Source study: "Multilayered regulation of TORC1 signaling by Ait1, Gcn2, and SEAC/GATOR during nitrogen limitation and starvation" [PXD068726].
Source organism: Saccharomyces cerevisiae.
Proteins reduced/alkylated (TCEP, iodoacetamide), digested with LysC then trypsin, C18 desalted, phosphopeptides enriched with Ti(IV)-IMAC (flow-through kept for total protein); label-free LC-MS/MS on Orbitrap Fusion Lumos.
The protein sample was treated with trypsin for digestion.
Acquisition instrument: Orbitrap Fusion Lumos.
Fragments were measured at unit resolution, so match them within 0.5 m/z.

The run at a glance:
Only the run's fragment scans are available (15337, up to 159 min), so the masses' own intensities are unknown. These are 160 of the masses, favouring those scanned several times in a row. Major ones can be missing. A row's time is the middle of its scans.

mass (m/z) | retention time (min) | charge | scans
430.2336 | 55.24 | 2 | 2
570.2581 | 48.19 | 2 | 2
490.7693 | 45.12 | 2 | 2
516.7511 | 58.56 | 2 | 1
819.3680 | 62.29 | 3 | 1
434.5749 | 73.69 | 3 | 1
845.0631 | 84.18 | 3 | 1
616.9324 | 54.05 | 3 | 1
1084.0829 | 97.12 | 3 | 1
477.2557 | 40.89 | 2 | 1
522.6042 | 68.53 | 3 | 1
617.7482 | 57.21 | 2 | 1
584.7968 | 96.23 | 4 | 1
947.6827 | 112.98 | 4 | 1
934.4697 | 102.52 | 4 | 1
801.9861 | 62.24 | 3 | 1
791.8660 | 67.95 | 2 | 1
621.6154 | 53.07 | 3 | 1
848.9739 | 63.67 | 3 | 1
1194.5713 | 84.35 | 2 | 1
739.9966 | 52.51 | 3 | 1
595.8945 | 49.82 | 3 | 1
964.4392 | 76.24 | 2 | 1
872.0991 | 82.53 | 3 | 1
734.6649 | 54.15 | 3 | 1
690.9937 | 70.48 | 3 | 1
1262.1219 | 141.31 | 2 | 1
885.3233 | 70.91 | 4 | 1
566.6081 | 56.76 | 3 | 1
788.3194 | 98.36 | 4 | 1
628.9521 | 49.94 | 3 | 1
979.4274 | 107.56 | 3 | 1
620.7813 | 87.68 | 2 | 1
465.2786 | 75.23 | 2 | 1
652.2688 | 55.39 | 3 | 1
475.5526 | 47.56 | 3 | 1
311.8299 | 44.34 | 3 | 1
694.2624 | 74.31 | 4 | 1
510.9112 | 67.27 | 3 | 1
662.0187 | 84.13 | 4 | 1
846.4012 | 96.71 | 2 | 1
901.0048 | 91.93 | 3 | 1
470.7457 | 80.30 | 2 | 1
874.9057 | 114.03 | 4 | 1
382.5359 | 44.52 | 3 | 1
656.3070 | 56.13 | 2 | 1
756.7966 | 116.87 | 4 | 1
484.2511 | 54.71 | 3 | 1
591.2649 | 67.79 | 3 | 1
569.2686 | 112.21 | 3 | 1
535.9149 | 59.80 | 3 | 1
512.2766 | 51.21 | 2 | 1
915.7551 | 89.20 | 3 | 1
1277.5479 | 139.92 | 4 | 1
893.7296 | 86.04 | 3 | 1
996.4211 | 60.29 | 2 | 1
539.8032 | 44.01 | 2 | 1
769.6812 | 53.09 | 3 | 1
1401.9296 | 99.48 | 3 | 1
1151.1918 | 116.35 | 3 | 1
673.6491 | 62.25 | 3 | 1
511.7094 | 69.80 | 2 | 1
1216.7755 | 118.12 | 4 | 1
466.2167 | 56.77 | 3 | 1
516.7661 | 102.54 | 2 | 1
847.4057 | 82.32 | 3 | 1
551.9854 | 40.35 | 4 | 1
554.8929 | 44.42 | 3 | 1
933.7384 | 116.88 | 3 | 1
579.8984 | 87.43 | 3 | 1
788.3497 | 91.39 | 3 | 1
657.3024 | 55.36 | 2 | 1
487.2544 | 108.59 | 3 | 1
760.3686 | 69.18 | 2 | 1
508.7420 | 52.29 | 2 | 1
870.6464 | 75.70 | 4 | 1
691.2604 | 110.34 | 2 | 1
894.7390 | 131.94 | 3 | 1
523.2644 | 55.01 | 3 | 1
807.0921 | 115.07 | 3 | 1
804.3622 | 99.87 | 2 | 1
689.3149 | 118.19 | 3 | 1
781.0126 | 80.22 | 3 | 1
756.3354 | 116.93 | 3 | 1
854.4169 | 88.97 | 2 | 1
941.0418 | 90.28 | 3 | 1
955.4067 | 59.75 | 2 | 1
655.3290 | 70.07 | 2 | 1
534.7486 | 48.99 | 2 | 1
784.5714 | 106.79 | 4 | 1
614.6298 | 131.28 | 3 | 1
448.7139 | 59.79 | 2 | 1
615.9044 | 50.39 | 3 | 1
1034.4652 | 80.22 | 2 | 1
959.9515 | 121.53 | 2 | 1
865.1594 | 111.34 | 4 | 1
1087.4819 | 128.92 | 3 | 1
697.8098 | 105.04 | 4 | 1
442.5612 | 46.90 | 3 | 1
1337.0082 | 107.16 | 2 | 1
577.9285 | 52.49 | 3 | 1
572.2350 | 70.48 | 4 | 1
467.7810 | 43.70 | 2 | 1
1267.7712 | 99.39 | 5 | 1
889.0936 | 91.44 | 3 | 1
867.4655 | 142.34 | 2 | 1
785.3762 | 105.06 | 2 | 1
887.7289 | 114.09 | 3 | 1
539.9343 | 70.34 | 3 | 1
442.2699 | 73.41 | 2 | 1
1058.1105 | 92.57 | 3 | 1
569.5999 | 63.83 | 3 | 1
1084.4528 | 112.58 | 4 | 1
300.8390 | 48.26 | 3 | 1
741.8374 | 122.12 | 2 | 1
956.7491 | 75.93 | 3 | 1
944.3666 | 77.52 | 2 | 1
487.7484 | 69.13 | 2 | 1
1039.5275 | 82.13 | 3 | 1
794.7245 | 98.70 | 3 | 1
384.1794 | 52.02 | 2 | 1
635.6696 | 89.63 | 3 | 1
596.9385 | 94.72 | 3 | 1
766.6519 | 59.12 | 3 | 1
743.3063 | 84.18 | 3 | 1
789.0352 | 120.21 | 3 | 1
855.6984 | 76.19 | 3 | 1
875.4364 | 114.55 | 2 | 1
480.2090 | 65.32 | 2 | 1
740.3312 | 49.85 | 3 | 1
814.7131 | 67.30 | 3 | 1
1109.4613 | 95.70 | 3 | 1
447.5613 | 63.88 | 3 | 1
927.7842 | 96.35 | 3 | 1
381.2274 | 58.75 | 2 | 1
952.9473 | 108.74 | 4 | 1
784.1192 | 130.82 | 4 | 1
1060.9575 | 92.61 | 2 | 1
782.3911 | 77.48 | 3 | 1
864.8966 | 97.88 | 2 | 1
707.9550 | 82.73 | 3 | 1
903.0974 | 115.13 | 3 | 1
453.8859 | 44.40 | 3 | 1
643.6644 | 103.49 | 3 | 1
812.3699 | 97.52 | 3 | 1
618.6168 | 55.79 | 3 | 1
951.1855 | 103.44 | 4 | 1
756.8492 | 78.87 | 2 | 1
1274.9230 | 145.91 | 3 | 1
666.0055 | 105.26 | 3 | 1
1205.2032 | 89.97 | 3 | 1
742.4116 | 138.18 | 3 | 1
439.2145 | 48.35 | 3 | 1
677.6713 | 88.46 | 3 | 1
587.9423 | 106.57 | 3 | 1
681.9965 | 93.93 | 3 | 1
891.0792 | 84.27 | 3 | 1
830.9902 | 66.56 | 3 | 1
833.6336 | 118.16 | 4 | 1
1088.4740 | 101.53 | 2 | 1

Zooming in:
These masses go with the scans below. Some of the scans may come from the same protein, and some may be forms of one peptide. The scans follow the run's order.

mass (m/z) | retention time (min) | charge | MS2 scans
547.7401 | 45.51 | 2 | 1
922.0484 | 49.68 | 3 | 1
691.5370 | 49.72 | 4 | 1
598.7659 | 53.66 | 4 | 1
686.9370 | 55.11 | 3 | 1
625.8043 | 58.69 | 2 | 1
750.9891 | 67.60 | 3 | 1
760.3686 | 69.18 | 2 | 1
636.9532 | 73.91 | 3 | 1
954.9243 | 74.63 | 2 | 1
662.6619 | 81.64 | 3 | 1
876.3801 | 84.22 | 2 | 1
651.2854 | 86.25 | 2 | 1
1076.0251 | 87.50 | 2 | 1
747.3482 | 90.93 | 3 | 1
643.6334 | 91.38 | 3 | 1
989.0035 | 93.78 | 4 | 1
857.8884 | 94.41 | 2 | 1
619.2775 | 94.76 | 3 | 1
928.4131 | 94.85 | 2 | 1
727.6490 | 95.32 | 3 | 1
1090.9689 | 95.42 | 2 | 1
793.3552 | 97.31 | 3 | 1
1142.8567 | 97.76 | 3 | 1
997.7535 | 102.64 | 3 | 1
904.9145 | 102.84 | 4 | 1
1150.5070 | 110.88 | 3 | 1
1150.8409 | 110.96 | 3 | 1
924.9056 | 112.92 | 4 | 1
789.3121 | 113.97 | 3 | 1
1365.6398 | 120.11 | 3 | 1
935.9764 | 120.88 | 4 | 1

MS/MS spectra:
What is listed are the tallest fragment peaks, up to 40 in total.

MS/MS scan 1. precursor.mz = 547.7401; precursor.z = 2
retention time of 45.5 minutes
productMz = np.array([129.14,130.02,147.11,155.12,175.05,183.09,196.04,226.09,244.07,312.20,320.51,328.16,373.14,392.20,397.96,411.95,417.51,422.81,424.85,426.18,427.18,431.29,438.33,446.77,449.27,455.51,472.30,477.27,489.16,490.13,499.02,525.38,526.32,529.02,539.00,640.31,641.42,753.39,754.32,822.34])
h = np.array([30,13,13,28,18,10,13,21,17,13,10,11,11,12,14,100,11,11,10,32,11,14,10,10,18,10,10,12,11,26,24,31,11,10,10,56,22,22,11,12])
Sequence: SSS(ph)IDVNHR (about even, 60%); else S(ph)SSIDVNHR (less likely, 20%); else SS(ph)SIDVNHR (less likely, 15%)
Source protein: Transcriptional activator HAA1 (HAA1, Q12753)
Explained peaks under the best match:
| m/z | ion |
|---|---|
| 312.20 | y(2) |
| 426.18 | y(3) |
| 525.38 | y(4) |
| 640.31 | y(5) |
| 753.39 | y(6) |
| 244.07 | b(3)-H3PO4 |
| 147.11 | a(2) |
| 175.05 | b(2) or y(1) |
| 411.95 | b(8)-H3PO4++ or y(7)-H3PO4++ |
| 822.34 | b(8)-H3PO4 or y(7)-H3PO4 |
| 499.02 | precursor-H3PO4++ |
| 539.00 | precursor-H2O++ |
| 427.18 | y(3) isotope |
| 526.32 | y(4) isotope |
| 641.42 | y(5) isotope |
| 754.32 | y(6) isotope |

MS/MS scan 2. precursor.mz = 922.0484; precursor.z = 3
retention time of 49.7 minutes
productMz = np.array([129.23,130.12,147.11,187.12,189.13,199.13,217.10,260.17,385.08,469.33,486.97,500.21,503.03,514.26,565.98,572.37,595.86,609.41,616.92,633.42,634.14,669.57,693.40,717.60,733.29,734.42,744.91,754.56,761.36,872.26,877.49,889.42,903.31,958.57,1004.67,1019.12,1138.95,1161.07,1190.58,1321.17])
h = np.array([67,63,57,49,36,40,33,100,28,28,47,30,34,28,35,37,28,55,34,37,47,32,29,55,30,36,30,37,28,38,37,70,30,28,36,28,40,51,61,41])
Sequence: ESEGDSKTEGS(ph)EQEGENEKDEEIK with an M+1 precursor (less likely, 30%); else ESEGDSKT(ph)EGSEQEGENEKDEEIK with an M+1 precursor (less likely, 25%); else ESEGDS(ph)KTEGSEQEGENEKDEEIK with an M+1 precursor (less likely, 20%); else ES(ph)EGDSKTEGSEQEGENEKDEEIK with an M+1 precursor (less likely, 15%)
Source protein: RNA polymerase II-associated protein 1 (PAF1, P38351)
Explained peaks under the best match:
| m/z | ion |
|---|---|
| 147.11 | y(1) |
| 260.17 | y(2) |
| 633.42 | y(5) |
| 761.36 | y(6) |
| 1004.67 | y(8) |
| 503.03 | y(8)++ |
| 1190.58 | y(10) |
| 595.86 | y(10)++ |
| 872.26 | y(14)++ |
| 217.10 | b(2) |
| 733.29 | b(7) |
| 199.13 | b(2)-H2O |
| 385.08 | b(4)-H2O |
| 1138.95 | b(21)-H3PO4++ |
| 189.13 | a(2) |
| 500.21 | b(5)-H2O or y(4)-H2O |
| 889.42 | precursor-H3PO4+++ |

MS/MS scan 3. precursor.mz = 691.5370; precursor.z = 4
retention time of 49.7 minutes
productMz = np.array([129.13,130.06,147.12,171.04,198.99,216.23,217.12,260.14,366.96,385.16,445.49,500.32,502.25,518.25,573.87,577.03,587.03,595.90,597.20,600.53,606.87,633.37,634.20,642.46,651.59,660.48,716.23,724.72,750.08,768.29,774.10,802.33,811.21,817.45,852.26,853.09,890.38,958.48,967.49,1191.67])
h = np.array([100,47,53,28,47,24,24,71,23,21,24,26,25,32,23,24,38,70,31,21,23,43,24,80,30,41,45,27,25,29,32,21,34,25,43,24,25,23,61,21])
Sequence: ESEGDSKTEGS(ph)EQEGENEKDEEIK (about even, 55%); else ESEGDS(ph)KTEGSEQEGENEKDEEIK (less likely, 15%); else ESEGDSKT(ph)EGSEQEGENEKDEEIK (less likely, 15%)
Source protein: RNA polymerase II-associated protein 1 (PAF1, P38351)
Explained peaks under the best match:
| m/z | ion |
|---|---|
| 147.12 | y(1) |
| 260.14 | y(2) |
| 633.37 | y(5) |
| 890.38 | y(7) |
| 595.90 | y(10)++ |
| 660.48 | y(11)++ |
| 724.72 | y(12)++ |
| 217.12 | b(2) |
| 366.96 | b(7)++ |
| 129.13 | y(1)-H2O |
| 198.99 | b(2)-H2O |
| 385.16 | b(4)-H2O |
| 500.32 | y(4)-H2O or b(5)-H2O |
| 518.25 | y(4) or b(5) |
| 817.45 | b(8)-NH3 or y(22)-H3PO4+++ |
| 634.20 | y(5) isotope |

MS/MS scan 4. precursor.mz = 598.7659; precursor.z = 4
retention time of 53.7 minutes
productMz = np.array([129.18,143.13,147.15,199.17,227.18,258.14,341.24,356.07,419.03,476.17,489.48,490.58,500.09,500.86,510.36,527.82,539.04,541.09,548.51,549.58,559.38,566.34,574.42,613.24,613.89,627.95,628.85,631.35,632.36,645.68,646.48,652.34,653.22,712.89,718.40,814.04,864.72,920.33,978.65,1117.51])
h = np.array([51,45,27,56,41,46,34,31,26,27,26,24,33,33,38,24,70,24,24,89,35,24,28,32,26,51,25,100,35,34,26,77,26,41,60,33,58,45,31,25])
Sequence: AADT(ph)PETSDAVHTEQKPEEEK (more likely than not, 80%); else AADTPET(ph)SDAVHTEQKPEEEK (less likely, 10%); else AADTPETS(ph)DAVHTEQKPEEEK (less likely, 5%)
Source protein: RNA polymerase II-associated protein 1 (PAF1, P38351)
Explained peaks under the best match:
| m/z | ion |
|---|---|
| 147.15 | y(1) |
| 631.35 | y(5) |
| 1117.51 | y(9) |
| 559.38 | y(9)++ |
| 627.95 | y(10)++ |
| 419.03 | y(10)+++ |
| 712.89 | y(12)++ |
| 814.04 | y(14)++ |
| 864.72 | y(15)++ |
| 652.34 | y(17)+++ |
| 143.13 | b(2) |
| 258.14 | b(3) |
| 129.18 | y(1)-H2O |
| 613.89 | y(16)-H2O+++ |
| 341.24 | b(4)-H3PO4 |
| 574.42 | precursor-H3PO4++++ |
| 632.36 | y(5) isotope |

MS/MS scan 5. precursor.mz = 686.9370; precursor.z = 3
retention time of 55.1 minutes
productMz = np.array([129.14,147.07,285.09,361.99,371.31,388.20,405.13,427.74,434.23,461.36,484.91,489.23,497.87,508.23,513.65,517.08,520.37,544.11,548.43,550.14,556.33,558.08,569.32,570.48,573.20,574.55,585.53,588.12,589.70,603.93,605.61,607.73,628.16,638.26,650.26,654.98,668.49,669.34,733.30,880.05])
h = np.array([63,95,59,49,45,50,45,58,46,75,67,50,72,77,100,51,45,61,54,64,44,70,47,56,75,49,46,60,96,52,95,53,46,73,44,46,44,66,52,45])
Sequence: unknown

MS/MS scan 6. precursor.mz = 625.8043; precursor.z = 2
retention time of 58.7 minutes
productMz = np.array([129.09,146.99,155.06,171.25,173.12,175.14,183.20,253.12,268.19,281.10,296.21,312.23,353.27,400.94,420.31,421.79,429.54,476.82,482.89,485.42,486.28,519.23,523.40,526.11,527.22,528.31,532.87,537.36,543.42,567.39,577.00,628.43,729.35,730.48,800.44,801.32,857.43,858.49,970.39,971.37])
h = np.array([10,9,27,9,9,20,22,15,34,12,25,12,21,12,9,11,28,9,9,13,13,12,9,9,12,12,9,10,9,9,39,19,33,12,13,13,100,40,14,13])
Sequence: S(ph)IIGATSQTHR (almost certain, 99%)
Source protein: Mitosis inhibitor protein kinase SWE1 (SWE1, P32944)
Explained peaks:
| m/z | ion |
|---|---|
| 175.14 | y(1) |
| 312.23 | y(2) |
| 628.43 | y(5) |
| 729.35 | y(6) |
| 800.44 | y(7) |
| 400.94 | y(7)++ |
| 857.43 | y(8) |
| 970.39 | y(9) |
| 281.10 | b(2) |
| 183.20 | b(2)-H3PO4 |
| 296.21 | b(3)-H3PO4 |
| 353.27 | b(4)-H3PO4 |
| 253.12 | a(2) |
| 577.00 | precursor-H3PO4++ |
| 730.48 | y(6) isotope |
| 858.49 | y(8) isotope |

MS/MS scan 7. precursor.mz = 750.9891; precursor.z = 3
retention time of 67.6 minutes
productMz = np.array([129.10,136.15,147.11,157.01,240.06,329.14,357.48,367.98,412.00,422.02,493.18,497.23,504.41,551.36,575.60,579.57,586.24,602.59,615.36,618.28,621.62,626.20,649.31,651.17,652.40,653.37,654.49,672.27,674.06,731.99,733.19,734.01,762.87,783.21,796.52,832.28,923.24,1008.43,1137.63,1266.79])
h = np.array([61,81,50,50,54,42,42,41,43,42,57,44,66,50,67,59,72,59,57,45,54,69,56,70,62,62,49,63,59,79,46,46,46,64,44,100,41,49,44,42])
Sequence: no reliable match

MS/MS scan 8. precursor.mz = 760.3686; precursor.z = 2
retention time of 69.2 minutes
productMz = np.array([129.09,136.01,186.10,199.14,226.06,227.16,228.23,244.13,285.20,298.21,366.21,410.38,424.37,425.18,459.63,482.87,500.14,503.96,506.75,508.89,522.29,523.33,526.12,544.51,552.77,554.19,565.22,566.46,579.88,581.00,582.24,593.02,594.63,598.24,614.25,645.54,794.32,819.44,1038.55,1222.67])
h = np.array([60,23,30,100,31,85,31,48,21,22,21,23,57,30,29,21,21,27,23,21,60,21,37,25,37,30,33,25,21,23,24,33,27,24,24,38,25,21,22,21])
Sequence: ILANANENSAPT(ph)PK (almost certain, 99%)
Source protein: Regulator of drug sensitivity 2 (RDS2, P19541)
Explained peaks:
| m/z | ion |
|---|---|
| 244.13 | y(2) |
| 425.18 | y(3) |
| 522.29 | y(4) |
| 794.32 | y(7) |
| 1222.67 | y(11) |
| 227.16 | b(2) |
| 298.21 | b(3) |
| 129.09 | y(1)-H2O |
| 226.06 | y(2)-H2O |
| 424.37 | y(4)-H3PO4 |
| 582.24 | y(6)-H3PO4 |
| 598.24 | y(12)-H3PO4++ |
| 199.14 | a(2) |
| 523.33 | y(4) isotope |

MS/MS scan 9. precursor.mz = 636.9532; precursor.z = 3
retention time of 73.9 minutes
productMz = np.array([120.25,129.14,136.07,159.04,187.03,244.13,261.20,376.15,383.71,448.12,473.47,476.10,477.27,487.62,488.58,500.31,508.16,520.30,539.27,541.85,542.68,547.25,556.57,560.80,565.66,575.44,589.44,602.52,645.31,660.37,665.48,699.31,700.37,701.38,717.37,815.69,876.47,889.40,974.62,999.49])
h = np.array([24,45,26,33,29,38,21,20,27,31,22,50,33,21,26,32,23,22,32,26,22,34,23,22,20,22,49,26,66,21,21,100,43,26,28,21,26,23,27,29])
Sequence: RSSY(ph)AFNNGN(deam)GATNLNK (about even, 40%); else RS(ph)SYAFNNGNGATNLNK with an M+1 precursor (less likely, 35%); else RSS(ph)YAFNNGNGATNLNK with an M+1 precursor (less likely, 5%); else RSSY(ph)AFNN(deam)GNGATNLNK (less likely, 5%)
Source protein: Deadenylation-dependent mRNA-decapping factor PAT1 (PAT1, P25644)
Explained peaks under the best match:
| m/z | ion |
|---|---|
| 261.20 | y(2) |
| 488.58 | y(4) |
| 589.44 | y(5) |
| 660.37 | y(6) |
| 717.37 | y(7) |
| 244.13 | b(2) |
| 645.31 | b(5) |
| 539.27 | b(9)++ |
| 129.14 | a(1) or y(1)-H2O |
| 889.40 | y(9) or b(7)-NH3 |
| 120.25 | imm(F) |

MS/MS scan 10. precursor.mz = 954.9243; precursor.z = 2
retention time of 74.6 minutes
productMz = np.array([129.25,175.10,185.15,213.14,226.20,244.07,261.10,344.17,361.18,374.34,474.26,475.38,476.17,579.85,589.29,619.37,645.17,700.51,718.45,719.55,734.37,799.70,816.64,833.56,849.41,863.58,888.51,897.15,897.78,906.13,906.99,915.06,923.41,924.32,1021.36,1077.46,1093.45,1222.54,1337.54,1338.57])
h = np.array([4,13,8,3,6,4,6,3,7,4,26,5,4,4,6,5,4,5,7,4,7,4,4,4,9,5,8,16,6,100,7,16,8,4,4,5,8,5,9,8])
Sequence: RSS(ph)YAFNN(deam)GNGATNLNK (more likely than not, 80%); else RSS(ph)YAFN(deam)NGNGATNLNK (less likely, 5%)
Source protein: Deadenylation-dependent mRNA-decapping factor PAT1 (PAT1, P25644)
Explained peaks under the best match:
| m/z | ion |
|---|---|
| 261.10 | y(2) |
| 374.34 | y(3) |
| 589.29 | y(5) |
| 888.51 | y(9) |
| 645.17 | b(5) |
| 1021.36 | b(8) |
| 226.20 | b(2)-H2O |
| 923.41 | b(8)-H3PO4 |
| 1222.54 | b(12)-H3PO4 |
| 906.13 | precursor-H3PO4++ |
| 924.32 | b(8)-H3PO4 isotope |

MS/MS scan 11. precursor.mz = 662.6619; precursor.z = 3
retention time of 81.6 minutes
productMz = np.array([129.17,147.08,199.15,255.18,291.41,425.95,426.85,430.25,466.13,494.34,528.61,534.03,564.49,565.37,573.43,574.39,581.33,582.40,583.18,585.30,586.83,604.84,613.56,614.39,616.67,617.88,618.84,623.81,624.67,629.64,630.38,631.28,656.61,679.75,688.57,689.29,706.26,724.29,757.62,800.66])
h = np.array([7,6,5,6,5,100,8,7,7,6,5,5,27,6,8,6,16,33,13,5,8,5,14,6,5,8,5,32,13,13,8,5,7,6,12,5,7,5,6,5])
Sequence: ESASHET(ph)PTDLRPVIPR with an M+1 precursor (highly likely, 90%)
Source protein: Protein EAP1 (EAP1, P36041)
Explained peaks:
| m/z | ion |
|---|---|
| 581.33 | y(5) |
| 425.95 | y(7)++ |
| 582.40 | y(10)++ |
| 255.18 | y(2)-NH3 |
| 564.49 | y(5)-NH3 |
| 573.43 | y(10)-H2O++ |
| 623.81 | y(11)-H3PO4++ |
| 688.57 | y(12)-H3PO4++ |
| 199.15 | b(2)-H2O |
| 724.29 | b(7)-H3PO4 |
| 629.64 | precursor-H3PO4+++ |
| 565.37 | y(5)-NH3 isotope |

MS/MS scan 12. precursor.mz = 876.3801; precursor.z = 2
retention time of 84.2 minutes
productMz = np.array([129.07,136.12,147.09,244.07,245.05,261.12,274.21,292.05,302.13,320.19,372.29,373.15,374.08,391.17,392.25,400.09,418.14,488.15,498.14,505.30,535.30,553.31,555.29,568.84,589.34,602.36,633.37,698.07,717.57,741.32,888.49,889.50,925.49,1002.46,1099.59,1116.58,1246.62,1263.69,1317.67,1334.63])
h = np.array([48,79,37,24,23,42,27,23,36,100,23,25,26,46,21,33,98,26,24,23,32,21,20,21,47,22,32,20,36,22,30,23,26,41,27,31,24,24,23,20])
Sequence: SS(ph)YAFNNGNGATNLNK (about even, 50%); else S(ph)SYAFNNGNGATNLNK (about even, 45%)
Source protein: Deadenylation-dependent mRNA-decapping factor PAT1 (PAT1, P25644)
Explained peaks under the best match:
| m/z | ion |
|---|---|
| 147.09 | y(1) |
| 261.12 | y(2) |
| 374.08 | y(3) |
| 488.15 | y(4) |
| 589.34 | y(5) |
| 717.57 | y(7) |
| 888.49 | y(9) |
| 1002.46 | y(10) |
| 1116.58 | y(11) |
| 1263.69 | y(12) |
| 1334.63 | y(13) |
| 418.14 | b(3) |
| 129.07 | y(1)-H2O |
| 244.07 | y(2)-NH3 |
| 1099.59 | y(11)-NH3 |
| 1246.62 | y(12)-NH3 |
| 1317.67 | y(13)-NH3 |
| 320.19 | b(3)-H3PO4 |
| 400.09 | b(3)-H2O |
| 391.17 | b(4)-H3PO4 |
| 136.12 | imm(Y) |

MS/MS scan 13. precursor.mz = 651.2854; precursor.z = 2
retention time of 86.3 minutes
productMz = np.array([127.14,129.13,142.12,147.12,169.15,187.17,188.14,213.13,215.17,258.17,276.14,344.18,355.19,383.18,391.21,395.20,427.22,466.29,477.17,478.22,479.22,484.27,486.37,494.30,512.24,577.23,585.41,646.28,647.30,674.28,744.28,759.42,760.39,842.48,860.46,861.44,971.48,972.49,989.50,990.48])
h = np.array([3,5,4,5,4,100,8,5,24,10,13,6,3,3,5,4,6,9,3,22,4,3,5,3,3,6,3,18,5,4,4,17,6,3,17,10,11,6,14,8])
Sequence: DVETLS(ph)VSDEK (highly likely, 95%)
Source protein: Probable transporter SEO1 (SEO1, P39709)
Explained peaks:
| m/z | ion |
|---|---|
| 147.12 | y(1) |
| 276.14 | y(2) |
| 391.21 | y(3) |
| 478.22 | y(4) |
| 577.23 | y(5) |
| 744.28 | y(6) |
| 215.17 | b(2) |
| 344.18 | b(3) |
| 129.13 | y(1)-H2O |
| 258.17 | y(2)-H2O |
| 646.28 | y(6)-H3PO4 |
| 759.42 | y(7)-H3PO4 |
| 860.46 | y(8)-H3PO4 |
| 989.50 | y(9)-H3PO4 |
| 427.22 | b(4)-H2O |
| 187.17 | a(2) |
| 479.22 | y(4) isotope |
| 647.30 | y(6)-H3PO4 isotope |
| 760.39 | y(7)-H3PO4 isotope |
| 861.44 | y(8)-H3PO4 isotope |
| 990.48 | y(9)-H3PO4 isotope |

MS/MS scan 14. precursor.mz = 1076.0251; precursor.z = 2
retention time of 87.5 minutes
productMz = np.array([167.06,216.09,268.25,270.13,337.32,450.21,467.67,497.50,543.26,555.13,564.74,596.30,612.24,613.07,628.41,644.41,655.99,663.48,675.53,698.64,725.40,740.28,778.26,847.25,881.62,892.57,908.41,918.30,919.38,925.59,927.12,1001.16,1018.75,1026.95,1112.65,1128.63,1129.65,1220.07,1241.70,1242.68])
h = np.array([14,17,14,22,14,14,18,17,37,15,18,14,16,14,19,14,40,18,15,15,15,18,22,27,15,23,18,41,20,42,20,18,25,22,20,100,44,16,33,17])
Sequence: SLS(ph)PTSEKIPIAGQEQEEK (about even, 55%); else S(ph)LSPTSEKIPIAGQEQEEK (less likely, 25%)
Source protein: Nucleoporin NUP159 (NUP159, P40477)
Explained peaks under the best match:
| m/z | ion |
|---|---|
| 847.25 | y(7) |
| 918.30 | y(8) |
| 1128.63 | y(10) |
| 564.74 | y(10)++ |
| 1241.70 | y(11) |
| 927.12 | y(17)-H3PO4++ |
| 270.13 | b(3)-H3PO4 |
| 555.13 | b(6)-H3PO4 |
| 925.59 | b(9)-H3PO4 |
| 892.57 | y(16)++ or b(8)-H2O |
| 1026.95 | precursor-H3PO4++ |
| 919.38 | y(8) isotope |
| 1129.65 | y(10) isotope |
| 1242.68 | y(11) isotope |

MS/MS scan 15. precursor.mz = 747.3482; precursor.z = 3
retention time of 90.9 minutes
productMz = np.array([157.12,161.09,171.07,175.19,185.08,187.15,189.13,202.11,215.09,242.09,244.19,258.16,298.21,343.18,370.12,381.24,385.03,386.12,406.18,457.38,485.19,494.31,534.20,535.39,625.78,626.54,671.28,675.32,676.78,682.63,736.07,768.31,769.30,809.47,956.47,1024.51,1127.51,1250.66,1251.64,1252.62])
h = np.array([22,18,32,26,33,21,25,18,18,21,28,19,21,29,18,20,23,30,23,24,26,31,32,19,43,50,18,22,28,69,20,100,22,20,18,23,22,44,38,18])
Sequence: PSSNVSVVNNDGNSTPHQSGSR (highly likely, 90%)
Source protein: Protein EAP1 (EAP1, P36041)
Explained peaks:
| m/z | ion |
|---|---|
| 175.19 | y(1) |
| 406.18 | y(4) |
| 534.20 | y(5) |
| 768.31 | y(7) |
| 956.47 | y(9) |
| 1127.51 | y(11) |
| 736.07 | y(14)++ |
| 185.08 | b(2) |
| 386.12 | b(4) |
| 485.19 | b(5) |
| 1024.51 | b(21)-H2O++ |
| 157.12 | y(1)-H2O or a(2) |
| 244.19 | a(3) or y(2)-H2O |
| 671.28 | y(6) or b(7) |
| 769.30 | y(7) isotope |

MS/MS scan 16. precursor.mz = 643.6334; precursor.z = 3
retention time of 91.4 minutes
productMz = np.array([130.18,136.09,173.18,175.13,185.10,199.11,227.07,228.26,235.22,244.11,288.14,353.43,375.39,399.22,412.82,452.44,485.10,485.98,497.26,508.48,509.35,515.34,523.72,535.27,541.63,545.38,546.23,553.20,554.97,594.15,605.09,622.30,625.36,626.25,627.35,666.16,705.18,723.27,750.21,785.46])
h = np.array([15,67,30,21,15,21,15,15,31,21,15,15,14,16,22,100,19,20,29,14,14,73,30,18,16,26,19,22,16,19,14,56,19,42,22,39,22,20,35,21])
Sequence: unassigned

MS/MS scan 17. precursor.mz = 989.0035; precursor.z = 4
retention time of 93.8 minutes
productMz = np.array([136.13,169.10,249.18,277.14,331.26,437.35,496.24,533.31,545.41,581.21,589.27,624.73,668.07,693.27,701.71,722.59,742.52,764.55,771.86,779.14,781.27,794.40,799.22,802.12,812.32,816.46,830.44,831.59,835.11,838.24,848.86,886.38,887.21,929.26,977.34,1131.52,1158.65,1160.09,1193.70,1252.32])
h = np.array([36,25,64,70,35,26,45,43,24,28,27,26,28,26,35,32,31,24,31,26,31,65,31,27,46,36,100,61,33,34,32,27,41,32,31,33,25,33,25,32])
Sequence: YLAQPSGNTSSSALMQGQKT(ph)PQKPSQNLVPVTPSTTK with an M+1 precursor (about even, 50%); else YLAQPSGNTSSSALMQGQKTPQKPS(ph)QNLVPVTPSTTK with an M+1 precursor (less likely, 15%)
Source protein: Protein SIC1 (SIC1, P38634), if the peptide is right
Explained peaks under the best match:
| m/z | ion |
|---|---|
| 533.31 | y(5) |
| 830.44 | y(8) |
| 799.22 | y(15)++ |
| 1158.65 | y(21)++ |
| 277.14 | b(2) |
| 1193.70 | b(23)-H3PO4++ |
| 249.18 | a(2) |
| 136.13 | imm(Y) |
| 831.59 | y(8) isotope |

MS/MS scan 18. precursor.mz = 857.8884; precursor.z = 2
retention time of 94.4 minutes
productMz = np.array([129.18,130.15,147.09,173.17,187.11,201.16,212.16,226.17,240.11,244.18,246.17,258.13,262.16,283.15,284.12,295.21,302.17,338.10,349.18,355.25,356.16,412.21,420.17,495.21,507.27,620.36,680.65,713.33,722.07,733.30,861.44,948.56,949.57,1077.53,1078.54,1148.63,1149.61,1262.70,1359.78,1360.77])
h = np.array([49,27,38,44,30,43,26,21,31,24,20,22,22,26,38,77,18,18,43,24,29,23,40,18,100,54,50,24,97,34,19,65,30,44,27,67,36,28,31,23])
Sequence: SST(ph)PNAESQLLSASDK (more likely than not, 70%); else S(ph)STPNAESQLLSASDK (less likely, 15%); else SS(ph)TPNAESQLLSASDK (less likely, 10%)
Source protein: Protein EAP1 (EAP1, P36041)
Explained peaks under the best match:
| m/z | ion |
|---|---|
| 262.16 | y(2) |
| 349.18 | y(3) |
| 420.17 | y(4) |
| 507.27 | y(5) |
| 620.36 | y(6) |
| 733.30 | y(7) |
| 861.44 | y(8) |
| 948.56 | y(9) |
| 1077.53 | y(10) |
| 1148.63 | y(11) |
| 1262.70 | y(12) |
| 1359.78 | y(13) |
| 680.65 | y(13)++ |
| 356.16 | b(3) |
| 129.18 | y(1)-H2O |
| 244.18 | y(2)-H2O |
| 722.07 | y(14)-H3PO4++ |
| 258.13 | b(3)-H3PO4 |
| 338.10 | b(3)-H2O |
| 355.25 | b(4)-H3PO4 |
| 147.09 | a(2) or y(1) |
| 949.57 | y(9) isotope |
| 1078.54 | y(10) isotope |
| 1149.61 | y(11) isotope |
| 1360.77 | y(13) isotope |

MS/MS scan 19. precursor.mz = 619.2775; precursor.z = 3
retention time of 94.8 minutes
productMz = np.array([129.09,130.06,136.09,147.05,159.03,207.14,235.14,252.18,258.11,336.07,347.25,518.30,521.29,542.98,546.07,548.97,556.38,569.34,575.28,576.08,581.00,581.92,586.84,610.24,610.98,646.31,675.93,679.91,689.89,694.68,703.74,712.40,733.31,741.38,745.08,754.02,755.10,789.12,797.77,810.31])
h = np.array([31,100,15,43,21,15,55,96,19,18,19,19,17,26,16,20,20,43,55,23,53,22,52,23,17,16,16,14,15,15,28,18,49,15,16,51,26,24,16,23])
Sequence: NHTWS(ph)EFERIEAEK (highly likely, 85%); else NHT(ph)WSEFERIEAEK (less likely, 15%)
Source protein: Zuotin (ZUO1, P32527)
Explained peaks under the best match:
| m/z | ion |
|---|---|
| 147.05 | y(1) |
| 347.25 | y(3) |
| 252.18 | b(2) |
| 556.38 | b(8)++ |
| 129.09 | y(1)-H2O |
| 258.11 | y(2)-H2O |
| 754.02 | y(12)-H3PO4++ |
| 235.14 | b(2)-NH3 |
| 336.07 | b(3)-NH3 |
| 521.29 | b(4)-H2O |
| 586.84 | precursor-H3PO4+++ |
| 159.03 | imm(W) |

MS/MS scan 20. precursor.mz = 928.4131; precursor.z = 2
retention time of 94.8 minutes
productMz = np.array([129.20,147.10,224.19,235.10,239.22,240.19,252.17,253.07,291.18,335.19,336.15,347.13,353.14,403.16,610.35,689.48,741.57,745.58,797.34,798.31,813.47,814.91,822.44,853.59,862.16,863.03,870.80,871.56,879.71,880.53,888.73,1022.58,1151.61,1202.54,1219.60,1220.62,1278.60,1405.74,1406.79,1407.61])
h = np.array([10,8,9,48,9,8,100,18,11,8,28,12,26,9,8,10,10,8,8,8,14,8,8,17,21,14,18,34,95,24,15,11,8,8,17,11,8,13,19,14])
The same neutral mass as scan 19, at another charge and at about the same time. Shared peaks include that scan's b(2), y(1) and y(3).
Sequence: NHTWS(ph)EFERIEAEK (almost certain, 99%)
Source protein: Zuotin (ZUO1, P32527)
Explained peaks:
| m/z | ion |
|---|---|
| 147.10 | y(1) |
| 347.13 | y(3) |
| 745.58 | y(6) |
| 871.56 | y(13)++ |
| 252.17 | b(2) |
| 353.14 | b(3) |
| 129.20 | y(1)-H2O |
| 1219.60 | y(10)-H3PO4 |
| 610.35 | y(10)-H3PO4++ |
| 1405.74 | y(11)-H3PO4 |
| 822.44 | y(13)-H3PO4++ |
| 235.10 | b(2)-NH3 |
| 335.19 | b(3)-H2O |
| 336.15 | b(3)-NH3 |
| 224.19 | a(2) |
| 879.71 | precursor-H3PO4++ |
| 1220.62 | y(10)-H3PO4 isotope |

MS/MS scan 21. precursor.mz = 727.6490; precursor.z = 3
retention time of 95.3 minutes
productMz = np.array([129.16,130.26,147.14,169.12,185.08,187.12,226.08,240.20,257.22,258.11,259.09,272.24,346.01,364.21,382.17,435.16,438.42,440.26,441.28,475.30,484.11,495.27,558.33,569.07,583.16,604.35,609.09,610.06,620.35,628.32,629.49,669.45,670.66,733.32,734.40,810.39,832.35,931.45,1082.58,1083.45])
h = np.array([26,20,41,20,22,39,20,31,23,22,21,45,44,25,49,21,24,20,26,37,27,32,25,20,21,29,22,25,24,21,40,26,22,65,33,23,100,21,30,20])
Sequence: LPETPS(ph)DEDGEVVEEEAQK (about even, 60%); else LPET(ph)PSDEDGEVVEEEAQK (less likely, 30%)
Source protein: Nucleoporin NUP159 (NUP159, P40477)
Explained peaks under the best match:
| m/z | ion |
|---|---|
| 147.14 | y(1) |
| 475.30 | y(4) |
| 604.35 | y(5) |
| 733.32 | y(6) |
| 832.35 | y(7) |
| 931.45 | y(8) |
| 441.28 | b(4) |
| 129.16 | y(1)-H2O |
| 257.22 | y(2)-H2O |
| 734.40 | y(6) isotope |

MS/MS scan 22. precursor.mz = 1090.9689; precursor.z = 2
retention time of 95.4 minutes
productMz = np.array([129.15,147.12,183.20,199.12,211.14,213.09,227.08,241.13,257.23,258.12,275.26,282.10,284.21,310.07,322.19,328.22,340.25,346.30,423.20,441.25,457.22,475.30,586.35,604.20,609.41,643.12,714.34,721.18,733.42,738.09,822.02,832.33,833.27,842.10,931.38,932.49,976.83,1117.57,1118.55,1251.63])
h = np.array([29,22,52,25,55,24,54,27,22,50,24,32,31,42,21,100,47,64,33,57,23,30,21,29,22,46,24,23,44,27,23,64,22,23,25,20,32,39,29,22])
Sequence: LPETPS(ph)DEDGEVVEEEAQK (more likely than not, 75%); else LPET(ph)PSDEDGEVVEEEAQK (less likely, 25%)
Source protein: Nucleoporin NUP159 (NUP159, P40477)
Explained peaks under the best match:
| m/z | ion |
|---|---|
| 147.12 | y(1) |
| 275.26 | y(2) |
| 346.30 | y(3) |
| 475.30 | y(4) |
| 604.20 | y(5) |
| 733.42 | y(6) |
| 832.33 | y(7) |
| 1117.57 | y(10) |
| 211.14 | b(2) |
| 340.25 | b(3) |
| 441.25 | b(4) |
| 129.15 | y(1)-H2O |
| 257.23 | y(2)-H2O |
| 328.22 | y(3)-H2O |
| 457.22 | y(4)-H2O |
| 586.35 | y(5)-H2O |
| 822.02 | y(15)-H3PO4++ |
| 322.19 | b(3)-H2O |
| 423.20 | b(4)-H2O |
| 1251.63 | b(12)-H3PO4 |
| 183.20 | a(2) |
| 931.38 | b(8)-H2O or y(8) |
| 833.27 | y(7) isotope |
| 1118.55 | y(10) isotope |

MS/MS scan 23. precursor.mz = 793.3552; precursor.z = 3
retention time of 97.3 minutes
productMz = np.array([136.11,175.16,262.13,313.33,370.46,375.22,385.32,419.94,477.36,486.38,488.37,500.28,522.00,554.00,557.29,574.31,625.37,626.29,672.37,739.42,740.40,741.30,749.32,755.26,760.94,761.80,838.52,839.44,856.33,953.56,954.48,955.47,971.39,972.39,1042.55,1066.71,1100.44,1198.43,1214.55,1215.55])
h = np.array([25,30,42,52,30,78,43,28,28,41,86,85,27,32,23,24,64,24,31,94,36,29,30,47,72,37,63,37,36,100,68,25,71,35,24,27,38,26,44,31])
Sequence: RLDDGDS(ph)DDENLDVNHIISR (almost certain, 99%)
Source protein: RNA polymerase II-associated protein 1 (PAF1, P38351)
Explained peaks:
| m/z | ion |
|---|---|
| 175.16 | y(1) |
| 262.13 | y(2) |
| 375.22 | y(3) |
| 488.37 | y(4) |
| 625.37 | y(5) |
| 313.33 | y(5)++ |
| 739.42 | y(6) |
| 370.46 | y(6)++ |
| 838.52 | y(7) |
| 419.94 | y(7)++ |
| 953.56 | y(8) |
| 477.36 | y(8)++ |
| 1066.71 | y(9) |
| 385.32 | b(3) |
| 500.28 | b(4) |
| 557.29 | b(5) |
| 672.37 | b(6) |
| 1198.43 | b(10) |
| 856.33 | b(8)-H3PO4 |
| 971.39 | b(9)-H3PO4 |
| 486.38 | b(9)-H3PO4++ |
| 1100.44 | b(10)-H3PO4 |
| 760.94 | precursor-H3PO4+++ |
| 626.29 | y(5) isotope |
| 740.40 | y(6) isotope |
| 839.44 | y(7) isotope |
| 954.48 | y(8) isotope |
| 972.39 | b(9)-H3PO4 isotope |

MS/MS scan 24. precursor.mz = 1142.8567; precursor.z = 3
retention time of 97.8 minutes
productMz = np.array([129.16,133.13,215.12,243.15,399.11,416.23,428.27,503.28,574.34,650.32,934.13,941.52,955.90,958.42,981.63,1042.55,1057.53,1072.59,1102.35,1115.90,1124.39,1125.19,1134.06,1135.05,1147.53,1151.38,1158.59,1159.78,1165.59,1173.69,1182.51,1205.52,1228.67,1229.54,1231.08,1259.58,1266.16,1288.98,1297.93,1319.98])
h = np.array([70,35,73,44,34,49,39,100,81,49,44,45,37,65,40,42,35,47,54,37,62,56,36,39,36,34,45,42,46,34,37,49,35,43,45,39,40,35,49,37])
Sequence: IEC(cam)SSNPDDPIRVTT(ph)PM(ox)GTTTVNNNISPSGR (about even, 45%); else IEC(cam)S(ph)SNPDDPIRVTTPM(ox)GTTTVNNNISPSGR (less likely, 15%); else IEC(cam)SS(ph)NPDDPIRVTTPM(ox)GTTTVNNNISPSGR (less likely, 15%); else IEC(cam)SSNPDDPIRVT(ph)TPM(ox)GTTTVNNNISPSGR (less likely, 10%)
Source protein: Transcriptional regulatory protein SIN3 (SIN3, P22579)
Explained peaks under the best match:
| m/z | ion |
|---|---|
| 416.23 | y(4) |
| 503.28 | y(5) |
| 958.42 | y(9) |
| 1057.53 | y(10) |
| 1158.59 | y(11) |
| 1259.58 | y(12) |
| 1205.52 | y(22)++ |
| 243.15 | b(2) |
| 1228.67 | b(11) |
| 1135.05 | b(20)++ |
| 215.12 | a(2) |

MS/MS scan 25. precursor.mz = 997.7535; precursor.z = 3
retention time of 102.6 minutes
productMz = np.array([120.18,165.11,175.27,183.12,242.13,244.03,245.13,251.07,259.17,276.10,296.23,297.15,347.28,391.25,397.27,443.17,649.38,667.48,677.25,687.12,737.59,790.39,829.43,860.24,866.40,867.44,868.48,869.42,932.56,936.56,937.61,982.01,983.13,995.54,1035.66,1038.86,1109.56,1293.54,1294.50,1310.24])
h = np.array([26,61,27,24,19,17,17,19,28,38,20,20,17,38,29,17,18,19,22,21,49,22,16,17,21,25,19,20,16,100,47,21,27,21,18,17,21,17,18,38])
Sequence: FQDEEQTEHLTELS(ph)DNEENFEATR (about even, 60%); else FQDEEQT(ph)EHLTELSDNEENFEATR (less likely, 15%); else FQDEEQTEHLT(ph)ELSDNEENFEATR (less likely, 15%)
Source protein: Condensin complex subunit 3 (YCG1, Q06680)
Explained peaks under the best match:
| m/z | ion |
|---|---|
| 175.27 | y(1) |
| 347.28 | y(3) |
| 737.59 | y(6) |
| 866.40 | y(7) |
| 995.54 | y(8) |
| 1109.56 | y(9) |
| 391.25 | b(3) |
| 649.38 | b(5) |
| 1293.54 | y(11)-H3PO4 |
| 259.17 | b(2)-NH3 or y(2)-NH3 |
| 276.10 | y(2) or b(2) |
| 120.18 | imm(F) |
| 1294.50 | y(11)-H3PO4 isotope |

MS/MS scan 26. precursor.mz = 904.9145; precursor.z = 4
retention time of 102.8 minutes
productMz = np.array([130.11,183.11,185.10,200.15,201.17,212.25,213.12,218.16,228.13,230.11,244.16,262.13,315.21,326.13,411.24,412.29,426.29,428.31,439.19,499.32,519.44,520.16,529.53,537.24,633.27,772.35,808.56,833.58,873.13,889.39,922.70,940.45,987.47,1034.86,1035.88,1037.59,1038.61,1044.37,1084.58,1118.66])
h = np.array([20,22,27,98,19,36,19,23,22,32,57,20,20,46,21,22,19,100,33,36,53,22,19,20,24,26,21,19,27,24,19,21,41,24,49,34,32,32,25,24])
Sequence: NLPNNISTTGGNTFGGLNETENTSPNPARS(ph)SMDK with an M+1 precursor (less likely, 35%); else NLPNNISTTGGNTFGGLNETENTSPNPARSS(ph)MDK with an M+1 precursor (less likely, 25%); else NLPNNISTTGGNTFGGLNETENTS(ph)PNPARSSMDK with an M+1 precursor (less likely, 20%)
Source protein: Endosomal/prevacuolar sodium/hydrogen exchanger (NHX1, Q04121), if the peptide is right
Explained peaks under the best match:
| m/z | ion |
|---|---|
| 262.13 | y(2) |
| 1035.88 | y(18)++ |
| 228.13 | b(2) |
| 439.19 | b(4) |
| 130.11 | y(1)-NH3 |
| 987.47 | y(9)-H3PO4 |
| 200.15 | a(2) |
| 411.24 | a(4) |
| 922.70 | y(16)++ or y(27)-H3PO4+++ |

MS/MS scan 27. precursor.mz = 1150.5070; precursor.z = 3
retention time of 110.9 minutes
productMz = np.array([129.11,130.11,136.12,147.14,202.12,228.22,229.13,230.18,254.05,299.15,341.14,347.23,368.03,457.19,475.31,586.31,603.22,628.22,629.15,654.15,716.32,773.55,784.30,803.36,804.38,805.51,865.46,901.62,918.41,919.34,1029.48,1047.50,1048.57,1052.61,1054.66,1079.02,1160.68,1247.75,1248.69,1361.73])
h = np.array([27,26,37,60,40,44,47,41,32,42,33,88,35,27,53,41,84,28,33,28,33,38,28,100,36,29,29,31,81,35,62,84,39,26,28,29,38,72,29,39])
Sequence: INNSGSNNNDNSNYTQS(ph)PSNSLEDSIQQTVK (about even, 55%); else INNSGSNNNDNS(ph)NYTQSPSNSLEDSIQQTVK (less likely, 10%); else INNSGSNNNDNSNYT(ph)QSPSNSLEDSIQQTVK (less likely, 10%)
Source protein: Transcription factor RLM1 (RLM1, Q12224), if the peptide is right
Explained peaks under the best match:
| m/z | ion |
|---|---|
| 147.14 | y(1) |
| 347.23 | y(3) |
| 475.31 | y(4) |
| 603.22 | y(5) |
| 716.32 | y(6) |
| 803.36 | y(7) |
| 918.41 | y(8) |
| 1047.50 | y(9) |
| 1160.68 | y(10) |
| 1247.75 | y(11) |
| 1361.73 | y(12) |
| 773.55 | y(14)++ |
| 129.11 | y(1)-H2O |
| 457.19 | y(4)-H2O |
| 784.30 | b(8)-NH3 |
| 228.22 | b(2) or y(2)-H2O |
| 1052.61 | b(20)-H3PO4++ or y(18)++ |
| 136.12 | imm(Y) |
| 804.38 | y(7) isotope |
| 919.34 | y(8) isotope |
| 1048.57 | y(9) isotope |
| 1248.69 | y(11) isotope |

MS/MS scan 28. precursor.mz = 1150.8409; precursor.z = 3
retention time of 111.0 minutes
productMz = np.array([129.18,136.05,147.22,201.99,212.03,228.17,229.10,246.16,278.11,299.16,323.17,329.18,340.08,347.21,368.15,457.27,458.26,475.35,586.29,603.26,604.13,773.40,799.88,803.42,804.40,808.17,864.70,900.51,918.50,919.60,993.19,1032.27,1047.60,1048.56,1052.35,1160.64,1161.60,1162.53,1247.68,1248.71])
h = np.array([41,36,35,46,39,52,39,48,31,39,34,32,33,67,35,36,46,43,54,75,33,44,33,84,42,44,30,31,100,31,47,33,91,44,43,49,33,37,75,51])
Sequence: INNSGSNNNDNSNYTQS(ph)PSNSLEDSIQQTVK with an M+1 precursor (about even, 40%); else INNSGS(ph)NNNDNSNYTQSPSNSLEDSIQQTVK with an M+1 precursor (less likely, 15%); else INNS(ph)GSNNNDNSNYTQSPSNSLEDSIQQTVK with an M+1 precursor (less likely, 15%); else INNSGSNNNDNS(ph)NYTQSPSNSLEDSIQQTVK with an M+1 precursor (less likely, 10%)
Source protein: Transcription factor RLM1 (RLM1, Q12224), if the peptide is right
Explained peaks under the best match:
| m/z | ion |
|---|---|
| 147.22 | y(1) |
| 246.16 | y(2) |
| 347.21 | y(3) |
| 475.35 | y(4) |
| 603.26 | y(5) |
| 803.42 | y(7) |
| 918.50 | y(8) |
| 1047.60 | y(9) |
| 1160.64 | y(10) |
| 1247.68 | y(11) |
| 228.17 | b(2) |
| 773.40 | y(14)++ or a(8) |
| 136.05 | imm(Y) |
| 604.13 | y(5) isotope |
| 804.40 | y(7) isotope |
| 919.60 | y(8) isotope |
| 1048.56 | y(9) isotope |
| 1161.60 | y(10) isotope |
| 1248.71 | y(11) isotope |

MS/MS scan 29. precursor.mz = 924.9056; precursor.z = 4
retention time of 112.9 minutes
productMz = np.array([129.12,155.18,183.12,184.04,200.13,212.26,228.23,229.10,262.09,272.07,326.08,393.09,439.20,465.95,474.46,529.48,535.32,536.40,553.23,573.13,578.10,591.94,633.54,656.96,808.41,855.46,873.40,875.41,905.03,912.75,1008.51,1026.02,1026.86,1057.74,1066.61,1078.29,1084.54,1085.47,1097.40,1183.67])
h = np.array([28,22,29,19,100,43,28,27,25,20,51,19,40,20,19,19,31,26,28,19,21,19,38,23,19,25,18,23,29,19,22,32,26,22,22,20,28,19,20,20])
Sequence: NLPNNISTTGGNTFGGLNETENTS(ph)PNPARS(ph)SMDK with an M+1 precursor (less likely, 15%); else NLPNNISTTGGNTFGGLNETENTS(ph)PNPARSS(ph)MDK with an M+1 precursor (less likely, 10%); else NLPNNIS(ph)TTGGNTFGGLNETENTSPNPARS(ph)SMDK with an M+1 precursor (less likely, 10%); else NLPNNIST(ph)TGGNTFGGLNETENTSPNPARS(ph)SMDK with an M+1 precursor (less likely, 5%)
Source protein: Endosomal/prevacuolar sodium/hydrogen exchanger (NHX1, Q04121), if the peptide is right
Explained peaks under the best match:
| m/z | ion |
|---|---|
| 262.09 | y(2) |
| 393.09 | y(3) |
| 591.94 | y(10)++ |
| 228.23 | b(2) |
| 439.20 | b(4) |
| 553.23 | b(5) |
| 1183.67 | b(12) |
| 1066.61 | b(21)++ |
| 129.12 | y(1)-H2O |
| 873.40 | y(8)-H3PO4 |
| 1084.54 | y(10)-H3PO4 |
| 1057.74 | b(21)-H2O++ |
| 200.13 | a(2) |
| 535.32 | b(5)-H2O or b(11)++ |

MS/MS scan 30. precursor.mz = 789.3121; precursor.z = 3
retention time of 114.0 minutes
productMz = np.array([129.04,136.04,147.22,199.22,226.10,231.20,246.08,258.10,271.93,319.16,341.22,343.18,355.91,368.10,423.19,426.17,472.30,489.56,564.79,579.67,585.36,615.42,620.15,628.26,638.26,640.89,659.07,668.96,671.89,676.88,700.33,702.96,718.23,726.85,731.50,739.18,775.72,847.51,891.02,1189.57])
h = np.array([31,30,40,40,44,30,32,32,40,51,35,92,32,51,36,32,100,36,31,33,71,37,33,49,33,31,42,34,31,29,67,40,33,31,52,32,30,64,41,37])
Sequence: TGC(cam)IS(ph)EEDTSDDEFDIEAPR (about even, 40%); else TGC(cam)ISEEDTS(ph)DDEFDIEAPR (less likely, 30%); else TGC(cam)ISEEDT(ph)SDDEFDIEAPR (less likely, 20%)
Source protein: Endosomal/prevacuolar sodium/hydrogen exchanger (NHX1, Q04121)
Explained peaks under the best match:
| m/z | ion |
|---|---|
| 343.18 | y(3) |
| 472.30 | y(4) |
| 585.36 | y(5) |
| 700.33 | y(6) |
| 847.51 | y(7) |
| 319.16 | b(3) |
| 638.26 | b(11)++ |

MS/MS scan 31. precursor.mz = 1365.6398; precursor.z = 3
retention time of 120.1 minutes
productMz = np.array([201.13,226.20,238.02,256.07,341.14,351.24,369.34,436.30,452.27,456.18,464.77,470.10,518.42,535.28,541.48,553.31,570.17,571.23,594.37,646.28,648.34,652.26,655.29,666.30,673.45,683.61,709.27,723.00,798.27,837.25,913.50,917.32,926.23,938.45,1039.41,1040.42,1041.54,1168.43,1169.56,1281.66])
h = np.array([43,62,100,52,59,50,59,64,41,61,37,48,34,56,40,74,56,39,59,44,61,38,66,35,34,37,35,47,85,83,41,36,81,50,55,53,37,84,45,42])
Sequence: QEQSDNLDSSTASVLPASITTVPQDDNIETTGNTESSDK (about even, 60%)
Source protein: Transcriptional regulatory protein SIN3 (SIN3, P22579), if the peptide is right
Explained peaks:
| m/z | ion |
|---|---|
| 436.30 | y(4) |
| 666.30 | y(6) |
| 837.25 | y(8) |
| 938.45 | y(9) |
| 1039.41 | y(10) |
| 1168.43 | y(11) |
| 1281.66 | y(12) |
| 1169.56 | y(11) isotope |

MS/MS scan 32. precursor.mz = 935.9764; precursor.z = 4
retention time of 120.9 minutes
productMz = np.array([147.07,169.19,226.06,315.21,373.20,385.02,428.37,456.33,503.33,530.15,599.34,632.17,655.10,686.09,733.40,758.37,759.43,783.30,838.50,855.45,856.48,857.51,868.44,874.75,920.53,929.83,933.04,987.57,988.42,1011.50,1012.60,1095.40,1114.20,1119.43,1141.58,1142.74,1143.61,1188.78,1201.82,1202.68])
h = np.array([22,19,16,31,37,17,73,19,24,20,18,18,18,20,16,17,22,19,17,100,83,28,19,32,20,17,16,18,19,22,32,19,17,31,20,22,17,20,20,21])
Sequence: GKSETST(ph)PPPPPPGLIAHQGPQFPVMGVPPNFPQR with an M+1 precursor (about even, 45%); else GKSETS(ph)TPPPPPPGLIAHQGPQFPVMGVPPNFPQR with an M+1 precursor (less likely, 30%); else GKS(ph)ETSTPPPPPPGLIAHQGPQFPVMGVPPNFPQR with an M+1 precursor (less likely, 5%); else GKSET(ph)STPPPPPPGLIAHQGPQFPVMGVPPNFPQR with an M+1 precursor (less likely, 5%)
Source protein: Protein EAP1 (EAP1, P36041)
Explained peaks under the best match:
| m/z | ion |
|---|---|
| 758.37 | y(6) |
| 855.45 | y(7) |
| 428.37 | y(7)++ |
| 1011.50 | y(9) |
| 1142.74 | y(10) |
| 503.33 | b(5) |
| 868.44 | b(8) |
| 1201.82 | b(23)++ |
| 838.50 | y(7)-NH3 |
| 169.19 | b(2)-NH3 |
| 1141.58 | b(11)-H2O |
| 1119.43 | b(22)-H2O++ |
| 929.83 | b(27)+++ or b(28)-H3PO4+++ |
| 1143.61 | y(10) isotope |

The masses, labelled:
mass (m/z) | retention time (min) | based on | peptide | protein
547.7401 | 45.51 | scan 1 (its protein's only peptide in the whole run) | SSS(ph)IDVNHR (site uncertain) | HAA1 (rests on one peptide)
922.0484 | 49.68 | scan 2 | ESEGDSKTEGS(ph)EQEGENEKDEEIK with an M+1 precursor (site uncertain) | PAF1
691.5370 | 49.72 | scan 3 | ESEGDSKTEGS(ph)EQEGENEKDEEIK (site uncertain) | PAF1
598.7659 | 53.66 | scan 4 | AADT(ph)PETSDAVHTEQKPEEEK (site uncertain) | PAF1
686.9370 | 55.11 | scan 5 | unknown | -
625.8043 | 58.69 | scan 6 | S(ph)IIGATSQTHR | SWE1
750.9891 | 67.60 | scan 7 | unknown | -
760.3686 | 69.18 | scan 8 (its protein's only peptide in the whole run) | ILANANENSAPT(ph)PK | RDS2 (rests on one peptide)
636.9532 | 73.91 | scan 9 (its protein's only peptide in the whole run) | RSSY(ph)AFNNGN(deam)GATNLNK (modification uncertain) | PAT1 (rests on one peptide)
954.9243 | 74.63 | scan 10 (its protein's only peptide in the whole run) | RSS(ph)YAFNN(deam)GNGATNLNK (uncertain) | PAT1 (rests on one peptide)
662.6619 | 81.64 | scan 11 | ESASHET(ph)PTDLRPVIPR with an M+1 precursor | EAP1
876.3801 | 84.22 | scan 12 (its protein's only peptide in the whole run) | SS(ph)YAFNNGNGATNLNK (site uncertain) | PAT1 (rests on one peptide)
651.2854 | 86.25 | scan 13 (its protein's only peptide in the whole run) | DVETLS(ph)VSDEK | SEO1 (rests on one peptide)
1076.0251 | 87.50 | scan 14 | SLS(ph)PTSEKIPIAGQEQEEK (site uncertain) | NUP159
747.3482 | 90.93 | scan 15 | PSSNVSVVNNDGNSTPHQSGSR | EAP1
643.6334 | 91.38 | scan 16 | unknown | -
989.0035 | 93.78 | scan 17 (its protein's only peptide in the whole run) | YLAQPSGNTSSSALMQGQKT(ph)PQKPSQNLVPVTPSTTK with an M+1 precursor (uncertain) | SIC1, if the peptide is right (rests on one peptide)
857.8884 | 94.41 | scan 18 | SST(ph)PNAESQLLSASDK (site uncertain) | EAP1
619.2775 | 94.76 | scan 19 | NHTWS(ph)EFERIEAEK (site uncertain) | ZUO1
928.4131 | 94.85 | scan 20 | NHTWS(ph)EFERIEAEK | ZUO1
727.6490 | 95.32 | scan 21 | LPETPS(ph)DEDGEVVEEEAQK (site uncertain) | NUP159
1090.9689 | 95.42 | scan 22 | LPETPS(ph)DEDGEVVEEEAQK (site uncertain) | NUP159
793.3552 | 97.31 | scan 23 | RLDDGDS(ph)DDENLDVNHIISR | PAF1
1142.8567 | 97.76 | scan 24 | IEC(cam)SSNPDDPIRVTT(ph)PM(ox)GTTTVNNNISPSGR (site uncertain) | SIN3
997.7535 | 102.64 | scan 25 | FQDEEQTEHLTELS(ph)DNEENFEATR (site uncertain) | YCG1
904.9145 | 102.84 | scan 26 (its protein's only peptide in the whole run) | NLPNNISTTGGNTFGGLNETENTSPNPARS(ph)SMDK with an M+1 precursor (only a guess) | NHX1, if the peptide is right (rests on one peptide)
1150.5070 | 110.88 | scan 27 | INNSGSNNNDNSNYTQS(ph)PSNSLEDSIQQTVK (uncertain) | RLM1, if the peptide is right
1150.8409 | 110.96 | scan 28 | INNSGSNNNDNSNYTQS(ph)PSNSLEDSIQQTVK with an M+1 precursor (only a guess) | RLM1, if the peptide is right
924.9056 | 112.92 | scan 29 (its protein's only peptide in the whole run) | NLPNNISTTGGNTFGGLNETENTS(ph)PNPARS(ph)SMDK with an M+1 precursor (only a guess) | NHX1, if the peptide is right (rests on one peptide)
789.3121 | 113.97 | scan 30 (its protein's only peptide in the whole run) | TGC(cam)IS(ph)EEDTSDDEFDIEAPR (site uncertain) | NHX1 (rests on one peptide)
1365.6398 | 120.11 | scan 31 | QEQSDNLDSSTASVLPASITTVPQDDNIETTGNTESSDK (uncertain) | SIN3, if the peptide is right
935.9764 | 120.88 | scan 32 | GKSETST(ph)PPPPPPGLIAHQGPQFPVMGVPPNFPQR with an M+1 precursor (site uncertain) | EAP1

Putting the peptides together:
- Scans 2, 3, 4 and 23: 3 peptides of RNA polymerase II-associated protein 1 (PAF1, P38351). These scans cover residues 141-160, 378-401 and 419-439 of its 445 residues.
- Scans 9, 10 and 12: 2 peptides of Deadenylation-dependent mRNA-decapping factor PAT1 (PAT1, P25644). These scans cover residues 455-471 of its 796 residues.
- Scans 11, 15, 18 and 32: 4 peptides of Protein EAP1 (EAP1, P36041). These scans cover residues 262-278, 358-379, 389-404 and 445-479 of its 632 residues.
- Scans 14, 21 and 22: 2 peptides of Nucleoporin NUP159 (NUP159, P40477). These scans cover residues 402-420 and 800-818 of its 1460 residues.